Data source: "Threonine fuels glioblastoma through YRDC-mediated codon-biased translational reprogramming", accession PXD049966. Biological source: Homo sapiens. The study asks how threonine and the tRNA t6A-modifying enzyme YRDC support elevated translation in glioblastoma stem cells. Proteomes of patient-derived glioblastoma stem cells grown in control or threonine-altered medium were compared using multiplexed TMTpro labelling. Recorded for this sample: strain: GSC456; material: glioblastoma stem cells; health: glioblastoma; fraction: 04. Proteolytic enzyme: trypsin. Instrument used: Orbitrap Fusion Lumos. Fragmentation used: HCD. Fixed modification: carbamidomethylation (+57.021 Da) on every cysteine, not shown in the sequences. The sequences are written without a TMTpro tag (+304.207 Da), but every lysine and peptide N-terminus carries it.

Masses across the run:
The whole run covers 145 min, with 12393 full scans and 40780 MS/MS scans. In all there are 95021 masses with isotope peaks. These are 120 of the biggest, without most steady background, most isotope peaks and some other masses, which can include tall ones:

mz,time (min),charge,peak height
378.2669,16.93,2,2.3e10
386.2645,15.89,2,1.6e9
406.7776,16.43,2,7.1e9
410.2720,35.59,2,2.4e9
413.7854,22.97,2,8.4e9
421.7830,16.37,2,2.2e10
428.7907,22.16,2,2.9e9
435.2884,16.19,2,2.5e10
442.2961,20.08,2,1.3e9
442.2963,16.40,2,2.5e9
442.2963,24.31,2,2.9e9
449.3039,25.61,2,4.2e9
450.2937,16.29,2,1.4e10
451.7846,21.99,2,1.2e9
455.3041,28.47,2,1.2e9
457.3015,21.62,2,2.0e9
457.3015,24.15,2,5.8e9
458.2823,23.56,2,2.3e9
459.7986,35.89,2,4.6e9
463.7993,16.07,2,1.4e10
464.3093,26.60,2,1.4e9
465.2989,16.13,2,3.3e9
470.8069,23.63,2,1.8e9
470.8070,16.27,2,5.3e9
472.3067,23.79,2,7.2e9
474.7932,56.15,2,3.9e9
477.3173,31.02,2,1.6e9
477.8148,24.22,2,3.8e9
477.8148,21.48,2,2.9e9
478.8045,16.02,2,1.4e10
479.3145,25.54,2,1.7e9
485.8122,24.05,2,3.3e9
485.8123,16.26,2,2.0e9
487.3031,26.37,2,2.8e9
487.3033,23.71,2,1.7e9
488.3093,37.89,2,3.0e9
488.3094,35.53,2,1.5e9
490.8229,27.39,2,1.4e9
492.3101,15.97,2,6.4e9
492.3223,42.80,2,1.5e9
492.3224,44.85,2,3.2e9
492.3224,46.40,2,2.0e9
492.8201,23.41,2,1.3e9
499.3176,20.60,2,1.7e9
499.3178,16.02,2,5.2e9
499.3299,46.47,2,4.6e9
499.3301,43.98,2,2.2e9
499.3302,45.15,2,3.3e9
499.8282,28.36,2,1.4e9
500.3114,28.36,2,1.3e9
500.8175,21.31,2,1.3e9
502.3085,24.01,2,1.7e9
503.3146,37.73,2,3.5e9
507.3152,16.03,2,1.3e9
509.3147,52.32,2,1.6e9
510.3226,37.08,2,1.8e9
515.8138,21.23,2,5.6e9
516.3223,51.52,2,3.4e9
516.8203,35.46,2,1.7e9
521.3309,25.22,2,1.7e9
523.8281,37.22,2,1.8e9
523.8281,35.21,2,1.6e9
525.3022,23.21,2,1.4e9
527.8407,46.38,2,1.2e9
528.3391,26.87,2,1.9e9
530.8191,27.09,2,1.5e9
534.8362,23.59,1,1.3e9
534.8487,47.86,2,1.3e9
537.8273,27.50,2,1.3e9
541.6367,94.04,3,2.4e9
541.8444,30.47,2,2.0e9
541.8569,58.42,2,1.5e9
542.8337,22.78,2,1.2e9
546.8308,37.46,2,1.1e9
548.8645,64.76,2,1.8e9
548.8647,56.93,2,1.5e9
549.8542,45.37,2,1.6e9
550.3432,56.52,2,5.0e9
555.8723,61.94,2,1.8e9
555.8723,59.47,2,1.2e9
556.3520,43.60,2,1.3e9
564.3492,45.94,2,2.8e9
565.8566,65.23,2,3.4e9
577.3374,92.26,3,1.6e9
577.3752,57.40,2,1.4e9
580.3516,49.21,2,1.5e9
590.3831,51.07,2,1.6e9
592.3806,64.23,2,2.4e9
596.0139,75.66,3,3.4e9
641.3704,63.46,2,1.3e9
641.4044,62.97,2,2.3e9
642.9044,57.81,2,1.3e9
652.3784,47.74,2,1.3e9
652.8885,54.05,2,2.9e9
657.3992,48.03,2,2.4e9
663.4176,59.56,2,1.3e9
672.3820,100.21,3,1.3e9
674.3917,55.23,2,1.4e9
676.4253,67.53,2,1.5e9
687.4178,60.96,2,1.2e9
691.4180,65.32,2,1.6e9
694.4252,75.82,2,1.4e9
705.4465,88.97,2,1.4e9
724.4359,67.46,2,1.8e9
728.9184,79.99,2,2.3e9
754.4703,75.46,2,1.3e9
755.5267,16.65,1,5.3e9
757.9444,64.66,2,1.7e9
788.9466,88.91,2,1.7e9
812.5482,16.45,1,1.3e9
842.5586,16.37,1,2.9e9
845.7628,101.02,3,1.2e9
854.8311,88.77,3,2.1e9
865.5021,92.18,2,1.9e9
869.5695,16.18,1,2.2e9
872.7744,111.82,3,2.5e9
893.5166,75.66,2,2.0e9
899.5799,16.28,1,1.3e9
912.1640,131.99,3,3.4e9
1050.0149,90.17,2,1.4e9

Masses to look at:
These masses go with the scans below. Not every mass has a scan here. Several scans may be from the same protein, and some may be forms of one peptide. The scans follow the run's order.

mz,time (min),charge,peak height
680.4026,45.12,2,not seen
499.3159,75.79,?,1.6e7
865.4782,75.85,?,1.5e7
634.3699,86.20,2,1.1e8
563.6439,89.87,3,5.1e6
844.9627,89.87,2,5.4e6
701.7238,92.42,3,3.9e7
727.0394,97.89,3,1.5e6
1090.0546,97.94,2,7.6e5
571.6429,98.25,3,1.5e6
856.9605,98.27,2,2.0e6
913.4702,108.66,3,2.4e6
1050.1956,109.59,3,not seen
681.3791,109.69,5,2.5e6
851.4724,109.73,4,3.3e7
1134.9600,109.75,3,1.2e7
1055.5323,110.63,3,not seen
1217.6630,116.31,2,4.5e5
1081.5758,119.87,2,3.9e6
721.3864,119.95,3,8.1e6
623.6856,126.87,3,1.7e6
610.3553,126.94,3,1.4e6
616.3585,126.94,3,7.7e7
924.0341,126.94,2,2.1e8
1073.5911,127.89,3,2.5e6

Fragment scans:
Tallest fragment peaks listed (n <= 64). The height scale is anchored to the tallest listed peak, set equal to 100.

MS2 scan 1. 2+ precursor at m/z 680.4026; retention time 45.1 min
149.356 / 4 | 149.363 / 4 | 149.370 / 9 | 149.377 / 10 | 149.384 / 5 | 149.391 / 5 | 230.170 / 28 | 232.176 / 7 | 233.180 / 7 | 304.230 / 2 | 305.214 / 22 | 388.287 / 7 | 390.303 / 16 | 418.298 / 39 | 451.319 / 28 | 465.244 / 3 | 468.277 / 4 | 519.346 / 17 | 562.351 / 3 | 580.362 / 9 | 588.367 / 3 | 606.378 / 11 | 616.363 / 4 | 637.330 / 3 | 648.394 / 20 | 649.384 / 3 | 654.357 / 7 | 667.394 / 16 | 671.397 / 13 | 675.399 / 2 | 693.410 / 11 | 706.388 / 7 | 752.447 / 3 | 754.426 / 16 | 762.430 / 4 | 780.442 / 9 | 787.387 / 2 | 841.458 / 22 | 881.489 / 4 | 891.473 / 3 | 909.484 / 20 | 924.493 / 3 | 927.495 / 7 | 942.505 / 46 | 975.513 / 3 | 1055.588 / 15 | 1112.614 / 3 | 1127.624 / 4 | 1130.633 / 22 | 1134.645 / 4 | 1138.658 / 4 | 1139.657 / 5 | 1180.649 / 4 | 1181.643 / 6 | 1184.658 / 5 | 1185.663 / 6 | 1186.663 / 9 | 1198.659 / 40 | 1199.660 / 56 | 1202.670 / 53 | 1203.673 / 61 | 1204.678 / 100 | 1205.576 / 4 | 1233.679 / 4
Potential peptides:
* LTSSSEK: 99%
Fragment ions: {"942.51": "y6", "418.30": "b1", "451.32": "y1", "841.46": "y5", "305.21": "whole tag", "909.48": "b6", "519.35": "b2", "667.39": "y3", "390.30": "a1", "754.43": "y4", "671.40": "precursor-H2O^2", "693.41": "b4", "606.38": "b3", "780.44": "b5", "580.36": "y2", "881.49": "a6", "762.43": "b5-H2O", "891.47": "b6-H2O", "562.35": "y2-H2O", "649.38": "y3-H2O", "924.49": "y6-H2O", "588.37": "b3-H2O", "752.45": "a5", "675.40": "b4-H2O"}

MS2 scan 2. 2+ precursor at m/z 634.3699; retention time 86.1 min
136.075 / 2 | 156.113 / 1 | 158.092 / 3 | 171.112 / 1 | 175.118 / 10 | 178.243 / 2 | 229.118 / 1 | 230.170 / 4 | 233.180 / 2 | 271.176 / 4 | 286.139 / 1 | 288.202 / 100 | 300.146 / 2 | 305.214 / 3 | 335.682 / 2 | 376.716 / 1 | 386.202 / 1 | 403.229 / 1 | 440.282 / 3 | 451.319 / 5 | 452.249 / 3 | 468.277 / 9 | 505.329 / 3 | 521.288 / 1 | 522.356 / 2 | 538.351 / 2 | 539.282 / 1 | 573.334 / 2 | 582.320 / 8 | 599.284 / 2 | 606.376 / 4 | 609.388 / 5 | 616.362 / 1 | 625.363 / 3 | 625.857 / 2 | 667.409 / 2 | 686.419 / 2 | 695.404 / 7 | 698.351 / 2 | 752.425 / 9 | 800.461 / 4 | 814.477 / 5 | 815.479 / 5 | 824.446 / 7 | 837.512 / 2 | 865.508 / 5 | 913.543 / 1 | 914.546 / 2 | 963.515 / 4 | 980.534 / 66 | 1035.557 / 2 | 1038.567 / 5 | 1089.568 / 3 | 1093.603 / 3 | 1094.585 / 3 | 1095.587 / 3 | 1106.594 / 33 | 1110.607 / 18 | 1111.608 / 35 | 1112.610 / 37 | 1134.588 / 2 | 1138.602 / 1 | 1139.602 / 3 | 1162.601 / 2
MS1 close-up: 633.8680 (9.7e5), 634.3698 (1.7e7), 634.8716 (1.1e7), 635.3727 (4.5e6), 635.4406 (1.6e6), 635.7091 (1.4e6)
Potential peptides:
* YNLGLDLR: 99%
Fragment ions: {"288.20": "y2", "980.53": "b6", "175.12": "y1", "752.43": "b4", "468.28": "b1", "582.32": "b2", "695.40": "b3", "865.51": "b5", "963.52": "b6-NH3", "271.18": "y2-NH3", "800.46": "y7", "305.21": "whole tag", "158.09": "y1-NH3", "625.36": "precursor-H2O^2", "440.28": "a1", "625.86": "precursor-NH3^2", "136.08": "Y immonium", "686.42": "y6", "573.33": "y5", "667.41": "a3", "837.51": "a5", "229.12": "internal LD", "286.14": "internal GLD", "386.20": "y3-NH3", "403.23": "y3", "171.11": "internal LG"}

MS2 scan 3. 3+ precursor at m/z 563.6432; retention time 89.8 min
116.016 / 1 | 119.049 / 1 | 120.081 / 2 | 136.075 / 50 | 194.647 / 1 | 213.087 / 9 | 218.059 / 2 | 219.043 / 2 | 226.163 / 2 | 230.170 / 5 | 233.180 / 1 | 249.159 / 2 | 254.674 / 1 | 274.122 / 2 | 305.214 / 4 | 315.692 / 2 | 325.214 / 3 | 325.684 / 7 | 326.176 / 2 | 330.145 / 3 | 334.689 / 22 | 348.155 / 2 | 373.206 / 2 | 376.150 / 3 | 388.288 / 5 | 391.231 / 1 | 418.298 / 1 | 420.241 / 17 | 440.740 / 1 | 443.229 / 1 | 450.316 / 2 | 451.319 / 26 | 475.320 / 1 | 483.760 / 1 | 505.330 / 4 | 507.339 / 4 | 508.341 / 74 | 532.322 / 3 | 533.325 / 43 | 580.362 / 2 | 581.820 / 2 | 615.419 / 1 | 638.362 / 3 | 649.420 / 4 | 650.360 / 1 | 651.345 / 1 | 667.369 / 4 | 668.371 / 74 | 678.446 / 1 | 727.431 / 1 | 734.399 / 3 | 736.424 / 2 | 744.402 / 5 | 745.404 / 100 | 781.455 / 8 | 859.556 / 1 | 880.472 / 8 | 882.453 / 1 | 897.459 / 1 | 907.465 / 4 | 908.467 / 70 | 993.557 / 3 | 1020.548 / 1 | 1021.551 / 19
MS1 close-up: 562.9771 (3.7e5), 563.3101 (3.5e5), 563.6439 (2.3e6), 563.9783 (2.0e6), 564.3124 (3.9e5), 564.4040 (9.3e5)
Potential peptides:
* DIPDYLCGK: 99%
Fragment ions: {"745.40": "b4", "508.34": "y2", "668.37": "y3", "908.47": "b5", "136.08": "Y immonium", "533.33": "b2", "451.32": "y1", "334.69": "y3^2", "1021.55": "b6", "420.24": "b1", "213.09": "internal PD", "880.47": "a5", "781.46": "y4", "305.21": "whole tag", "505.33": "a2", "376.15": "internal PDY", "993.56": "a6", "274.12": "internal LC", "218.06": "internal CG", "326.18": "y3-NH3^2", "226.16": "y1^2", "391.23": "y4^2", "651.35": "y3-NH3", "254.67": "y2^2", "650.36": "y3-H2O"}

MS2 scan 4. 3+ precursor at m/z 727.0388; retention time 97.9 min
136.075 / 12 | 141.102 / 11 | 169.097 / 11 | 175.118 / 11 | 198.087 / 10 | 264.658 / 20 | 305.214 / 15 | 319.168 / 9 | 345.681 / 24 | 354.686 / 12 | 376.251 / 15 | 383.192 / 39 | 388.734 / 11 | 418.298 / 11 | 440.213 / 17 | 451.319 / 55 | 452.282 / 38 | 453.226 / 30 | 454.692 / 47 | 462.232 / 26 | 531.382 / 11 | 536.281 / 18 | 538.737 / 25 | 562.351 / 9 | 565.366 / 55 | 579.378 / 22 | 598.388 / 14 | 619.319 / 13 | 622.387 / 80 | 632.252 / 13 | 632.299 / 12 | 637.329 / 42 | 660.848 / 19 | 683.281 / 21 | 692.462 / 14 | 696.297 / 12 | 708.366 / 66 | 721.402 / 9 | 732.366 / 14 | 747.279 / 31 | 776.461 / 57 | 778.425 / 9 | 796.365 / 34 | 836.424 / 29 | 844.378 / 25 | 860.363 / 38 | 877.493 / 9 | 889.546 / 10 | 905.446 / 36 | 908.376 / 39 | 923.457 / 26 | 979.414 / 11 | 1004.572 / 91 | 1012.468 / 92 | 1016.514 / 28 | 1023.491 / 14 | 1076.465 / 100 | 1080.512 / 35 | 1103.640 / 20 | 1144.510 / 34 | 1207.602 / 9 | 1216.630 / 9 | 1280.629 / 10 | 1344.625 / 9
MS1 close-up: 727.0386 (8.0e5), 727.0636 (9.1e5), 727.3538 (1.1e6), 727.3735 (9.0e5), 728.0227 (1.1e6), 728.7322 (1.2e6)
Potential peptides:
* FIGPGIDVPAPDM[+15.9949]STGER: 99%
Fragment ions: {"1076.47": "y10", "1012.47": "y10-CH4SO", "1004.57": "b7", "622.39": "b3", "776.46": "b5", "565.37": "b2", "454.69": "y8^2", "383.19": "internal PGID", "908.38": "y8", "452.28": "b1", "462.23": "y4", "844.38": "y8-CH4SO", "538.74": "y10^2", "1103.64": "b8", "305.21": "whole tag", "632.30": "y6-CH4SO", "696.30": "y6", "175.12": "y1", "979.41": "y9", "889.55": "b6"}

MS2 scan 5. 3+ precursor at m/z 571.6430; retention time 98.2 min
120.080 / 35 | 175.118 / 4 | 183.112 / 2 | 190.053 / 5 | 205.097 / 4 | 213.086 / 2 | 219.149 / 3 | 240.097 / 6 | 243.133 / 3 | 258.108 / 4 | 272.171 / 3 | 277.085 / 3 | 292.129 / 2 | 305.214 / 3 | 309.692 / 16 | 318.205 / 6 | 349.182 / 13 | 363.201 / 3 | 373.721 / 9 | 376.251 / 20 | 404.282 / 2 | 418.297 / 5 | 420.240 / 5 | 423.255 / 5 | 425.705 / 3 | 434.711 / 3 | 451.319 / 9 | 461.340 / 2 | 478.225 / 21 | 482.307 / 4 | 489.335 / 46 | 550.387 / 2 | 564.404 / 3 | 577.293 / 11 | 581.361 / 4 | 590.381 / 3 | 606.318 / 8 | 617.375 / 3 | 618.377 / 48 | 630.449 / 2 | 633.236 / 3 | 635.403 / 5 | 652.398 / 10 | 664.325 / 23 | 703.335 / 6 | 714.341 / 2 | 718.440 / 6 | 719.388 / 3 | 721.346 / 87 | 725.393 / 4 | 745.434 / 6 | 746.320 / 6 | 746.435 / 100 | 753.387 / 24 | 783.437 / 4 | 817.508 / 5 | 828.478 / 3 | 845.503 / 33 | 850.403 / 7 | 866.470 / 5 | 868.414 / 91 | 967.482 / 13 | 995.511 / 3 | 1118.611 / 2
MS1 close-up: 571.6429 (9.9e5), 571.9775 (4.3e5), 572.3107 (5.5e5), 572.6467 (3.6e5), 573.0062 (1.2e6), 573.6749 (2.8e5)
Potential peptides:
* ALEQVFGSVESSR: 99%
Fragment ions: {"746.44": "b4", "868.41": "y8", "721.35": "y7", "618.38": "b3", "489.34": "b2", "120.08": "F immonium", "845.50": "b5", "664.33": "y6", "478.23": "y4", "376.25": "b1", "967.48": "y9", "349.18": "y3", "577.29": "y5", "850.40": "y8-H2O", "718.44": "a4", "703.34": "y7-H2O", "240.10": "internal EQ-H2O", "817.51": "a5", "258.11": "internal EQ", "175.12": "y1", "205.10": "internal FG", "305.21": "whole tag", "425.71": "y8-H2O^2", "243.13": "internal LE", "590.38": "a3", "434.71": "y8^2", "828.48": "b5-NH3", "461.34": "a2", "292.13": "internal FGS", "1118.61": "b8-H2O"}

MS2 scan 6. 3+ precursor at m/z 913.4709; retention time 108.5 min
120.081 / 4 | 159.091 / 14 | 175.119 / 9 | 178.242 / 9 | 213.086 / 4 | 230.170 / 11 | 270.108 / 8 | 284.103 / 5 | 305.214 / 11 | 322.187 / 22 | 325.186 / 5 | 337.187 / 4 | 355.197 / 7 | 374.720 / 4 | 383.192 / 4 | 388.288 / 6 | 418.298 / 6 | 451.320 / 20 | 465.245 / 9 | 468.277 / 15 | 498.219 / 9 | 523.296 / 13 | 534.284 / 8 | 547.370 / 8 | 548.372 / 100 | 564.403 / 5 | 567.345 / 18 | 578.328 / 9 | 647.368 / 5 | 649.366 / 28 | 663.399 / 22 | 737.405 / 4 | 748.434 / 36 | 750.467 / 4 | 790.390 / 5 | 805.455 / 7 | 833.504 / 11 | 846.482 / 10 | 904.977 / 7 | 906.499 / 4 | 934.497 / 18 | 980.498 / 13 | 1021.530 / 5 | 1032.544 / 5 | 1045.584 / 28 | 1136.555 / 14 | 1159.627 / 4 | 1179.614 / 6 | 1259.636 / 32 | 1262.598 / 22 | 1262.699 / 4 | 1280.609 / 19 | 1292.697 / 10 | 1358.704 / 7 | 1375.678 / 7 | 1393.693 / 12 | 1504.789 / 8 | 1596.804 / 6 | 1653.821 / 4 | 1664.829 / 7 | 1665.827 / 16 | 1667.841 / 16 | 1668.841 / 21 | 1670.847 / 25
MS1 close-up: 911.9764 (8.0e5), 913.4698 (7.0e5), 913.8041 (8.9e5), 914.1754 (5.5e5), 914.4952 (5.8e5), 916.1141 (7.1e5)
Potential peptides:
* CIAVGESDGSIWNPDGIDPK: 99%
Fragment ions: {"548.37": "y2", "748.43": "b4", "1045.58": "y7", "649.37": "b3", "663.40": "y3", "1262.60": "b10-H2O", "451.32": "y1", "1280.61": "b10", "934.50": "b6", "1136.56": "b8", "159.09": "W immonium", "523.30": "y7^2", "1393.69": "b11", "833.50": "y5", "305.21": "whole tag", "498.22": "internal PDGID", "465.25": "b1", "578.33": "b2", "270.11": "internal PDG", "1375.68": "b11-H2O", "805.46": "b5", "1021.53": "b7", "906.50": "a6", "213.09": "internal PD", "383.19": "internal PDGI", "1159.63": "y8"}

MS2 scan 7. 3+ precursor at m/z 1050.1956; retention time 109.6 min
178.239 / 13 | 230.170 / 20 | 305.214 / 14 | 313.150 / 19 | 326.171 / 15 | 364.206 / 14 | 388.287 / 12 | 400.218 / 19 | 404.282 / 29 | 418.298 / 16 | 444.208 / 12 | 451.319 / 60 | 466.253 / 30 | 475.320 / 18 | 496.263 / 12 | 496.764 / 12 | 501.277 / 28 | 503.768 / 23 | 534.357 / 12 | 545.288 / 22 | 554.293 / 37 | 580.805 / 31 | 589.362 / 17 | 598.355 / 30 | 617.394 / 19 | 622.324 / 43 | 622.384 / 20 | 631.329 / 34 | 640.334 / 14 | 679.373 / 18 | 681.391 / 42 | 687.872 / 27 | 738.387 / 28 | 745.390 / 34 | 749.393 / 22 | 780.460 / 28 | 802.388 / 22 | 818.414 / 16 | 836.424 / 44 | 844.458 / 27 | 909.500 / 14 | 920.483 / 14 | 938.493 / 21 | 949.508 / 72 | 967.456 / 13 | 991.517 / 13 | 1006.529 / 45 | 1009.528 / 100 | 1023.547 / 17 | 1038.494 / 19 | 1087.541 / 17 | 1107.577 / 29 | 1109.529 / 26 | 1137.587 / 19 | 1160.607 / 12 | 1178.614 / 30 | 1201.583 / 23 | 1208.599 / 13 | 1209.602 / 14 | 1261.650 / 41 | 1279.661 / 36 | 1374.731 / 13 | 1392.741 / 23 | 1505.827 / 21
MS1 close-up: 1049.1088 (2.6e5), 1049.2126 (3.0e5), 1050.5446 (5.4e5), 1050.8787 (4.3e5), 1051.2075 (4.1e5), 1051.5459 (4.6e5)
Potential peptides:
* NM[+15.9949]ITGTAPLDGCILVVAANDGPM[+15.9949]PQTR: 60%
Fragment ions: {"1009.53": "b7", "501.28": "y4", "738.39": "y7-CH4SO", "1109.53": "y11-CH4SO", "802.39": "y7", "938.49": "b6", "1038.49": "y10-CH4SO", "679.37": "b3", "1209.60": "y12-CH4SO isotope", "920.48": "b6-H2O", "305.21": "whole tag", "1208.60": "y12-CH4SO", "967.46": "y9-CH4SO", "991.52": "b7-H2O"}
Probable second peptide in the scan: VANCSLGTATIISENLNNEVM[+15.9949]M[+15.9949]K (3+), giving y1 451.32, b2 475.32, b3 589.36, y2 598.36, y3 745.39, b4 749.39, b5 836.42, y4 844.46, b6 949.51, b7 1006.53, y6 1087.54, b8 1107.58, b9 1178.61, y7 1201.58, b10 1279.66, b11 1392.74, b12 1505.83

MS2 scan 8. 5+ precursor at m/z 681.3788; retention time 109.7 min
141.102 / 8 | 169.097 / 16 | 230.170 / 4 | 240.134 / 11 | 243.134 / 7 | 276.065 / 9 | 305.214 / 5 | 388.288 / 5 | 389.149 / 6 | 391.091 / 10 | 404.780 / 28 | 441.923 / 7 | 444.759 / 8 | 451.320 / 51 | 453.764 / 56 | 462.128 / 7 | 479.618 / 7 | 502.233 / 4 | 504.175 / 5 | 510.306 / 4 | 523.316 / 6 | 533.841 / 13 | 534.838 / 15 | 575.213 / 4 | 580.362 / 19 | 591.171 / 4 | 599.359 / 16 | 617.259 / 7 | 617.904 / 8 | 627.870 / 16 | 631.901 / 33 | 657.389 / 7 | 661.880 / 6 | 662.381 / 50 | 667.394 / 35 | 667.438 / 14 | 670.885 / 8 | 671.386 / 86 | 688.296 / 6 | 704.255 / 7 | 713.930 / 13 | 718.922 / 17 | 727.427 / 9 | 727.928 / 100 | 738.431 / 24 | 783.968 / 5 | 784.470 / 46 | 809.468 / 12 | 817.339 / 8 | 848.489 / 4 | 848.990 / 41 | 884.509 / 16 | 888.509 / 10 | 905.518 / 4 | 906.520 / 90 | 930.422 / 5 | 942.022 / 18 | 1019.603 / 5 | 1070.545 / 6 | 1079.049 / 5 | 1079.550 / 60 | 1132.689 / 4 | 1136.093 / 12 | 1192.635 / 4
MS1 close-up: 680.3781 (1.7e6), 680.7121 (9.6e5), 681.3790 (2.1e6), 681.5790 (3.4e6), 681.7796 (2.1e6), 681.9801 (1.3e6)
Potential peptides:
* AKPYEGSILEADCDILIPAASEK: 99%
Fragment ions: {"727.93": "b8^2", "906.52": "y6", "671.39": "b7^2", "1079.55": "b14^2", "453.76": "y6^2", "451.32": "y1", "662.38": "b7-H2O^2", "784.47": "b9^2", "848.99": "b10^2", "667.39": "y3", "404.78": "b2^2", "738.43": "y4", "580.36": "y2", "942.02": "b12^2", "718.92": "b8-H2O^2", "169.10": "internal PA", "599.36": "b5^2", "627.87": "b6^2", "884.51": "b11^2", "534.84": "b4^2", "809.47": "y5", "1136.09": "b15^2", "240.13": "internal PAA", "888.51": "y6-H2O", "391.09": "internal DCD", "276.07": "internal DC", "141.10": "internal PA-CO", "444.76": "y6-H2O^2", "462.13": "internal ADCD", "243.13": "internal LE", "1070.55": "b14-H2O^2", "389.15": "internal CDI", "305.21": "whole tag", "1019.60": "y7", "504.18": "internal DCDI", "502.23": "internal CDIL", "1192.64": "b16^2", "510.31": "y7^2", "1132.69": "y8"}

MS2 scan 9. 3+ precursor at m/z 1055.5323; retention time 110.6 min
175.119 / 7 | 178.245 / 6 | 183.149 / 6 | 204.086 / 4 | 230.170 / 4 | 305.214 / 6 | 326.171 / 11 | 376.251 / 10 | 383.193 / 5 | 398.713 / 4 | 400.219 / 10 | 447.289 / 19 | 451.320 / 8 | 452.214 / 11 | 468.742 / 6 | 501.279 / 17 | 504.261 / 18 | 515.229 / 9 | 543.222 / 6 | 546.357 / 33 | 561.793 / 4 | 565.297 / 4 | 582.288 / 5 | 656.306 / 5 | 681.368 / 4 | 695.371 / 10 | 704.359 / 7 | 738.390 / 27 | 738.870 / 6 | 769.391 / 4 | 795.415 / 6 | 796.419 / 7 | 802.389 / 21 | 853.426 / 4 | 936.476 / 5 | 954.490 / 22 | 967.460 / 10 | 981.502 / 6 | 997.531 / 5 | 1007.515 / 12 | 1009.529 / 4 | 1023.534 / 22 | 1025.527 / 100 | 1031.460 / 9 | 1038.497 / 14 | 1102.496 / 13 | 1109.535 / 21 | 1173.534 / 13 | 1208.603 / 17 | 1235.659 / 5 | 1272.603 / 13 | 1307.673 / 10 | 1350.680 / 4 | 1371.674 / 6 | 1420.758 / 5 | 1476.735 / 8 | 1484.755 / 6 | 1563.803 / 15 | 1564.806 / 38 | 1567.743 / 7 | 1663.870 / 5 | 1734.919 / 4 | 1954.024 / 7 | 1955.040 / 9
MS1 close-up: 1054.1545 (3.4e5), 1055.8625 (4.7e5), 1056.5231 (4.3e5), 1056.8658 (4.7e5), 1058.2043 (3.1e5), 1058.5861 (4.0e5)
Potential peptides:
* NM[+31.9898]ITGTAPLDGCILVVAANDGPM[+15.9949]PQTR: 85%
Fragment ions: {"1025.53": "b7", "738.39": "y7-CH4SO", "954.49": "b6", "1109.54": "y11-CH4SO", "802.39": "y7", "1208.60": "y12-CH4SO", "501.28": "y4", "1038.50": "y10-CH4SO", "1173.53": "y11", "1102.50": "y10", "1272.60": "y12", "1007.52": "b7-H2O", "326.17": "internal PLD", "1307.67": "y13-CH4SO", "695.37": "b3", "967.46": "y9-CH4SO", "1031.46": "y9", "796.42": "b4", "1567.74": "b12", "175.12": "y1", "1484.76": "y14", "543.22": "internal PLDGC", "305.21": "whole tag", "1371.67": "y13", "383.19": "internal PLDG", "1235.66": "b9", "936.48": "b6-H2O", "1420.76": "y14-CH4SO", "582.29": "b2", "997.53": "a7", "656.31": "internal PLDGCI", "681.37": "y6-CH4SO", "1350.68": "b10"}

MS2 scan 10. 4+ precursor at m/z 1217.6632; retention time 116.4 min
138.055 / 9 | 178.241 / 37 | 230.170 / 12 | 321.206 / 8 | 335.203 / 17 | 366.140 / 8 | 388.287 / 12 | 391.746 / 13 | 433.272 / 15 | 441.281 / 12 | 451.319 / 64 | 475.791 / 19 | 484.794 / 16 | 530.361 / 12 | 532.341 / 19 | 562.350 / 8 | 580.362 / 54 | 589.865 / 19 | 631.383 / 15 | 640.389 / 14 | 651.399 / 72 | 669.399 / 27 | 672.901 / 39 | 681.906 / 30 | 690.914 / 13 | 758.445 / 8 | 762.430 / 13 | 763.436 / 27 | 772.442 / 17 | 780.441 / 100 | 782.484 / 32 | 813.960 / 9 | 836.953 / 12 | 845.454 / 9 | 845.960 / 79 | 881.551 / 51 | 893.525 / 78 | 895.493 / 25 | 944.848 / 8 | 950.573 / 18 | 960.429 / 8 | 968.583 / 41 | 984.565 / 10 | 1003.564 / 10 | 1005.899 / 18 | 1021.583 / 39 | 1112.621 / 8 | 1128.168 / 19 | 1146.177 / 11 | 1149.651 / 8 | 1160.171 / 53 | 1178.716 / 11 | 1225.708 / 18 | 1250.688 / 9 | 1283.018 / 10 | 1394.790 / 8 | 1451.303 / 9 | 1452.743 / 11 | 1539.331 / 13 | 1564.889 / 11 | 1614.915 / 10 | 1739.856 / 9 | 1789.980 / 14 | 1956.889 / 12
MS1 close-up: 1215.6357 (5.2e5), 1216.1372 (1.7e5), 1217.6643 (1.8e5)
Potential peptides:
* QVHLVSPLTTYM[+15.9949]VPKPEEINLLTGESDTQQIEAEK via the M+1 peak: 99%
Fragment ions: {"780.44": "y4", "845.96": "b12^2", "893.53": "y5", "651.40": "y3", "451.32": "y1", "580.36": "y2", "1160.17": "b15^2", "881.55": "b5", "968.58": "b6", "1021.58": "y6", "782.48": "b4", "681.91": "b10-H2O^2", "763.44": "b11-H2O^2", "669.40": "b3", "895.49": "b13^2", "475.79": "b6-H2O^2", "532.34": "b2", "589.87": "b8^2", "950.57": "b6-H2O", "335.20": "b3^2", "772.44": "b11^2", "484.79": "b6^2", "631.38": "b9-H2O^2", "433.27": "b1", "1789.98": "b13", "640.39": "b9^2", "1539.33": "y22^2", "762.43": "y4-H2O", "690.91": "b10^2", "391.75": "b4^2", "530.36": "internal PK", "836.95": "b12-H2O^2", "441.28": "b5^2", "1452.74": "y10", "1178.72": "b8", "1614.92": "b23^2", "1003.56": "y6-H2O", "1739.86": "y13", "1451.30": "b20^2", "1250.69": "y8", "1149.65": "y7", "562.35": "y2-H2O"}

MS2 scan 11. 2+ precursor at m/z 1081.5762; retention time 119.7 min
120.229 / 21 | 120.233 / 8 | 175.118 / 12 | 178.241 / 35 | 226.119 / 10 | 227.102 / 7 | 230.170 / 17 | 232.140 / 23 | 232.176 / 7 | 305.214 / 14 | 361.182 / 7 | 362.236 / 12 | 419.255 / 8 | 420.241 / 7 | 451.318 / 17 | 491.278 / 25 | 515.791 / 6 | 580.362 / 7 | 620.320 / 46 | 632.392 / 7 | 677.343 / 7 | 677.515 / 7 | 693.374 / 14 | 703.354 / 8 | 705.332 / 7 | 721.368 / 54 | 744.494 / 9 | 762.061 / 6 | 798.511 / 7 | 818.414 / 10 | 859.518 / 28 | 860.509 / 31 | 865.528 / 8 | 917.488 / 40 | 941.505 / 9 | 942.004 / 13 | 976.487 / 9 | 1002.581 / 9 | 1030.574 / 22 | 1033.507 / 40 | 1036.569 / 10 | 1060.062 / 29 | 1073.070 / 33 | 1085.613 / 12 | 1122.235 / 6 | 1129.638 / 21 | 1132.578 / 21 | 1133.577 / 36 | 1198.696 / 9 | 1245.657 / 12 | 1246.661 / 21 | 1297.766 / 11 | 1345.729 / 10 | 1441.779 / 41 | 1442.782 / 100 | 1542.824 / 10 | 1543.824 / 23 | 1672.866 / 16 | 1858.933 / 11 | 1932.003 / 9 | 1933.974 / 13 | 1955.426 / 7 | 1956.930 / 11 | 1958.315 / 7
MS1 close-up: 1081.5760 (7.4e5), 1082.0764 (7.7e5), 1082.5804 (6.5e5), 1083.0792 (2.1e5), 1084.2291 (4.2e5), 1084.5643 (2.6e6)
Potential peptides:
* GEETPVIVGSALCALEGR: 99%
Fragment ions: {"721.37": "b4", "620.32": "b3", "1441.78": "y14", "1033.51": "y10", "917.49": "b6", "1073.07": "precursor-NH3^2", "491.28": "b2", "232.14": "y2", "1030.57": "b7", "1132.58": "y11", "1129.64": "b8", "305.21": "whole tag", "693.37": "a4", "362.24": "b1", "175.12": "y1", "1245.66": "y12", "818.41": "b5", "1542.82": "y15", "1002.58": "a7", "976.49": "y9", "703.35": "b4-H2O", "705.33": "y6", "361.18": "y3"}

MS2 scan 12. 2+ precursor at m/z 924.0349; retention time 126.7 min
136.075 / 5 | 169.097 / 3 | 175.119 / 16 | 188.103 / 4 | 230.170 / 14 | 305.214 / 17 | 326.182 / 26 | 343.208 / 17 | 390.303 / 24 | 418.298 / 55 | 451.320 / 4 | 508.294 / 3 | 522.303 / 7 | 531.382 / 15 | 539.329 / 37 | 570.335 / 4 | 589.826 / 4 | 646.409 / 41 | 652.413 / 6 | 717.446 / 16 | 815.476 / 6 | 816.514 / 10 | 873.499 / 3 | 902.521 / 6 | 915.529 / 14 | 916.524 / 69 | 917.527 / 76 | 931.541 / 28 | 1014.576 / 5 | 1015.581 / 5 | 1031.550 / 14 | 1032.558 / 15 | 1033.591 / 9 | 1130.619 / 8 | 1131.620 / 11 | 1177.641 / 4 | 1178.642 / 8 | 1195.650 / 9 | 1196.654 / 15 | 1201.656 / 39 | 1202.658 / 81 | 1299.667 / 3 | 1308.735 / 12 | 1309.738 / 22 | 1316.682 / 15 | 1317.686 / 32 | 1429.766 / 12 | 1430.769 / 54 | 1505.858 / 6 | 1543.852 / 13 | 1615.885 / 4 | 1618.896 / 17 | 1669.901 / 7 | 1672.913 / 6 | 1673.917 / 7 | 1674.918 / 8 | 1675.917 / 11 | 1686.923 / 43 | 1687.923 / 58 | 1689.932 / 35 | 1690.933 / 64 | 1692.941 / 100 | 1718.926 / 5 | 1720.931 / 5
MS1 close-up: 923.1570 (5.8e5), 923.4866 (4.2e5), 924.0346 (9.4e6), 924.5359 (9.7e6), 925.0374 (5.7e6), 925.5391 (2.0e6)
Potential peptides:
* LLDAVDTYIPVPAR: 99%
Fragment ions: {"917.53": "y8 isotope", "916.52": "y8", "418.30": "b1", "646.41": "b3", "1201.66": "y11", "539.33": "y5", "931.54": "b6", "326.18": "y3-NH3", "390.30": "a1", "343.21": "y3", "305.21": "whole tag", "717.45": "b4", "175.12": "y1", "531.38": "b2", "1316.68": "y12", "1032.56": "y9 isotope", "1031.55": "y9", "1308.74": "b9", "1429.77": "y13", "1131.62": "y10 isotope", "816.51": "b5", "1195.65": "b8", "1130.62": "y10", "522.30": "y5-NH3", "652.41": "y6", "815.48": "y7", "1015.58": "b7-H2O isotope", "136.08": "Y immonium", "1014.58": "b7-H2O", "1177.64": "b8-H2O", "1299.67": "y12-NH3"}

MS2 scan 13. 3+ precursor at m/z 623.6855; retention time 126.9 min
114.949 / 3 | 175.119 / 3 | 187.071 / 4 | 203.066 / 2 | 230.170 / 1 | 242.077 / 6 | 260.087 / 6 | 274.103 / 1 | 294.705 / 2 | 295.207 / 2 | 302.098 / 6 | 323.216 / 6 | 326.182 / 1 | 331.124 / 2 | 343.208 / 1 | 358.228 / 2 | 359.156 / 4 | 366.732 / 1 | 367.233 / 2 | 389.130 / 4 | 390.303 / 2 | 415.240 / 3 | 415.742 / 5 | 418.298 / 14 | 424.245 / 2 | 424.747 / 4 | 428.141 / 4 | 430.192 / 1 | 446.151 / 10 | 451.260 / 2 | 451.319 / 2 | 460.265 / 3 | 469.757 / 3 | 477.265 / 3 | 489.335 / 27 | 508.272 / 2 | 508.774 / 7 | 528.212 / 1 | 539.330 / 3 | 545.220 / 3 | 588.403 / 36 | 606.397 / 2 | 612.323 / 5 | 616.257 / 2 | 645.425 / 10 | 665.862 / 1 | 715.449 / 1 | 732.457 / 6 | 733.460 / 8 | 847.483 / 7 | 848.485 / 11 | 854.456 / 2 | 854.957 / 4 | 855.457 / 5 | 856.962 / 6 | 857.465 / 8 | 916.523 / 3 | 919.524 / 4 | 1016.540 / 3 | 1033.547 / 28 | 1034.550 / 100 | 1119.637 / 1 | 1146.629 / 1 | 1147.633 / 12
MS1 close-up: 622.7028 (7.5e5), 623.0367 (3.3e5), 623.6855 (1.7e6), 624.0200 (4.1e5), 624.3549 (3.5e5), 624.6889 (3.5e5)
Potential peptides:
* LLDAVDTYIPVPAR with a sodium ion in place of a proton (+21.982 Da) (unlocalised): 40%
Fragment ions: {"418.30": "b1", "612.32": "y11^2", "175.12": "y1", "539.33": "y5", "916.52": "y8", "390.30": "a1", "343.21": "y3", "326.18": "y3-NH3"}

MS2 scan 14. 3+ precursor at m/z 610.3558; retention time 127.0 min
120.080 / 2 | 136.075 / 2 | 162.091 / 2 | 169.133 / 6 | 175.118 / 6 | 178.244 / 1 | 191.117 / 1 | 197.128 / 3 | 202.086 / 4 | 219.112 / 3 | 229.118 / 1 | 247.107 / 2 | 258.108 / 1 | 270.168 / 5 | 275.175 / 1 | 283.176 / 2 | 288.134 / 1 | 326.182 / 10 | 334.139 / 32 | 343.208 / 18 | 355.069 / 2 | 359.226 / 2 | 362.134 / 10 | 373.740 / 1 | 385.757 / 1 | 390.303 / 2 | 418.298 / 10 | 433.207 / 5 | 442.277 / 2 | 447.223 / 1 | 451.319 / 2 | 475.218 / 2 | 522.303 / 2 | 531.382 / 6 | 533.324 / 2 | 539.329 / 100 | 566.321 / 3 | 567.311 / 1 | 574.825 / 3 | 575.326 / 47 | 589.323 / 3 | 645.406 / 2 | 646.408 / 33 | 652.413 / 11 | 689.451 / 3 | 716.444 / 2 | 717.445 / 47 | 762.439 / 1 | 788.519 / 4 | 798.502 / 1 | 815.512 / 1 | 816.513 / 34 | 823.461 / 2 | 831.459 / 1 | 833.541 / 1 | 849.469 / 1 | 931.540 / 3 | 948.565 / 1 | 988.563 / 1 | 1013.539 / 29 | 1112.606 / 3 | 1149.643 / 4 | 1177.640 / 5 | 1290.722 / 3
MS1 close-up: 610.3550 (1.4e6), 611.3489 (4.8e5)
Compared with scan 12, the neutral mass is about 18.01 Da lighter. Shared peaks include that scan's b3, b4, b5, b6, y1, y3, y5 and y6. Shifted by that mass: that scan's b8 to 1177.64, b9 to 1290.72, y9 to 1013.54, y10 to 1112.61.
Potential peptides:
* LLDAVDT[-18.0106]YIPVPAR: 85%
Fragment ions: {"539.33": "y5", "717.45": "b4", "816.51": "b5", "646.41": "b3", "1013.54": "y9", "343.21": "y3", "652.41": "y6", "362.13": "internal DT[-18.0106]Y", "326.18": "y3-NH3", "418.30": "b1", "175.12": "y1", "169.13": "internal PV-CO", "531.38": "b2", "270.17": "y5^2", "1177.64": "b8", "788.52": "a5", "1149.64": "a8", "219.11": "internal T[-18.0106]Y-CO", "197.13": "internal PV", "1112.61": "y10", "931.54": "b6", "1290.72": "b9", "689.45": "a4", "442.28": "y4", "522.30": "y5-NH3", "136.08": "Y immonium", "390.30": "a1", "247.11": "internal T[-18.0106]Y", "475.22": "internal DT[-18.0106]YI", "229.12": "internal LD", "798.50": "b5-H2O"}

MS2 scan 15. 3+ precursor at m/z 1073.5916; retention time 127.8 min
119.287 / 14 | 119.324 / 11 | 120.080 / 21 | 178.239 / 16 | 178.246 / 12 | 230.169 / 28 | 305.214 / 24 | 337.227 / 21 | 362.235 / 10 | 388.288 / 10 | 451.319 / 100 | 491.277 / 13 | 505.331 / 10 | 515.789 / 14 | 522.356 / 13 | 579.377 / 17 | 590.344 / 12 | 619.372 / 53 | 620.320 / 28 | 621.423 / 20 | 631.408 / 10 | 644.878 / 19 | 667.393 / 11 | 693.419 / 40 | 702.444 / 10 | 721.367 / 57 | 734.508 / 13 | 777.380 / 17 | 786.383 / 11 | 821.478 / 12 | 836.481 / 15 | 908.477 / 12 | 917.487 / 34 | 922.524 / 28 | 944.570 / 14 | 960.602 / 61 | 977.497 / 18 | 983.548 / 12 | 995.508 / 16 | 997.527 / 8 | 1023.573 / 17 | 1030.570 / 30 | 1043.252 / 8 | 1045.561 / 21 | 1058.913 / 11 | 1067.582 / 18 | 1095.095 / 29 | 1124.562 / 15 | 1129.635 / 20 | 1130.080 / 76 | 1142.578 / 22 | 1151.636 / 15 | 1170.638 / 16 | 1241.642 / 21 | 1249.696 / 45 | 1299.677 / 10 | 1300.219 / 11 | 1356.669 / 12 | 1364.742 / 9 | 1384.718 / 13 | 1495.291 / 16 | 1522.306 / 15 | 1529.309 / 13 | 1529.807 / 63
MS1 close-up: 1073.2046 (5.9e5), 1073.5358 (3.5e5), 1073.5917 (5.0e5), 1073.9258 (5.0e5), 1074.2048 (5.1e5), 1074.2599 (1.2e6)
Compared with scan 11, the neutral mass is about 1056.62 Da heavier. The peaks in common include scan 11's b1, b2, b3, b4, b6, b7 and b8.
Potential peptides:
* GEETPVIVGSALCALEGRDPELGLK: 99%
Fragment ions: {"451.32": "y1", "1130.08": "b19^2", "960.60": "y6", "721.37": "b4", "1249.70": "y21^2", "917.49": "b6", "1030.57": "b7", "1095.10": "y18^2", "620.32": "b3", "305.21": "whole tag", "1045.56": "y17^2", "621.42": "y3", "1129.64": "b8", "644.88": "y9^2", "1067.58": "precursor-H2O^3", "1151.64": "y19^2", "734.51": "y4", "491.28": "b2", "1384.72": "b24^2", "1300.22": "y22^2", "1299.68": "b22^2", "362.24": "b1", "1364.74": "y23^2"}

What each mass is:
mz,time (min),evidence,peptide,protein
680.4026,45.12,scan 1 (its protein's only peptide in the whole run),LTSSSEK,USE1 (rests on one peptide)
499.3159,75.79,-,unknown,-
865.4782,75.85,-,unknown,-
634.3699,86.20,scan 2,YNLGLDLR,GLUD1 (or a close relative)
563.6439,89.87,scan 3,DIPDYLCGK,STUB1
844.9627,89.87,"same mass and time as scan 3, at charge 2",DIPDYLCGK,STUB1
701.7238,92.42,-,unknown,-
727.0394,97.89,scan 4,FIGPGIDVPAPDM[+15.9949]STGER,GLUD1
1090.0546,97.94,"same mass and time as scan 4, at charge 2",FIGPGIDVPAPDM[+15.9949]STGER,GLUD1
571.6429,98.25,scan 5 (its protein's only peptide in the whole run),ALEQVFGSVESSR,PNMA1 (rests on one peptide)
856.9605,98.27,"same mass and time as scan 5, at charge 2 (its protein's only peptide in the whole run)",ALEQVFGSVESSR,PNMA1 (rests on one peptide)
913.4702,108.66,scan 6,CIAVGESDGSIWNPDGIDPK,GLUD1 (or a close relative)
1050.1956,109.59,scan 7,NM[+15.9949]ITGTAPLDGCILVVAANDGPM[+15.9949]PQTR (uncertain),"TUFM, if the peptide is right"
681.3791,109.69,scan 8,AKPYEGSILEADCDILIPAASEK,GLUD1
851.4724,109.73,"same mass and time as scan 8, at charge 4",AKPYEGSILEADCDILIPAASEK,GLUD1
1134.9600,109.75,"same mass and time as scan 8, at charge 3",AKPYEGSILEADCDILIPAASEK,GLUD1
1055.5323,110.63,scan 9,NM[+31.9898]ITGTAPLDGCILVVAANDGPM[+15.9949]PQTR,TUFM
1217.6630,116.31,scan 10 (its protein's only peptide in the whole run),QVHLVSPLTTYM[+15.9949]VPKPEEINLLTGESDTQQIEAEK via the M+1 peak,CLPTM1L (rests on one peptide)
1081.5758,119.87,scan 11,GEETPVIVGSALCALEGR,TUFM
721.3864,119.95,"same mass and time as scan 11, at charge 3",GEETPVIVGSALCALEGR,TUFM
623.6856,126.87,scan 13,LLDAVDTYIPVPAR + a sodium ion in place of a proton (+21.982 Da) (site open) (only a guess),"TUFM, if the peptide is right"
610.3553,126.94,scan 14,LLDAVDT[-18.0106]YIPVPAR,TUFM
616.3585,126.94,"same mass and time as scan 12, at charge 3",LLDAVDTYIPVPAR,TUFM
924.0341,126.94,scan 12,LLDAVDTYIPVPAR,TUFM
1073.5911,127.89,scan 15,GEETPVIVGSALCALEGRDPELGLK,TUFM

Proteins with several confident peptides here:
- Scans 2, 4, 6 and 8: 4 peptides of Glutamate dehydrogenase 1, mitochondrial (GLUD1, P00367). These scans cover residues 214-231, 327-346, 364-386 and 528-535 of its 558 residues. 2 of the peptides could also come from a close relative.
- Scans 9, 11, 12, 14 and 15: 4 peptides of Elongation factor Tu, mitochondrial (TUFM, P49411). These scans cover residues 139-165, 213-237 and 242-255 of its 455 residues. Scans 7 and 13 may belong here too.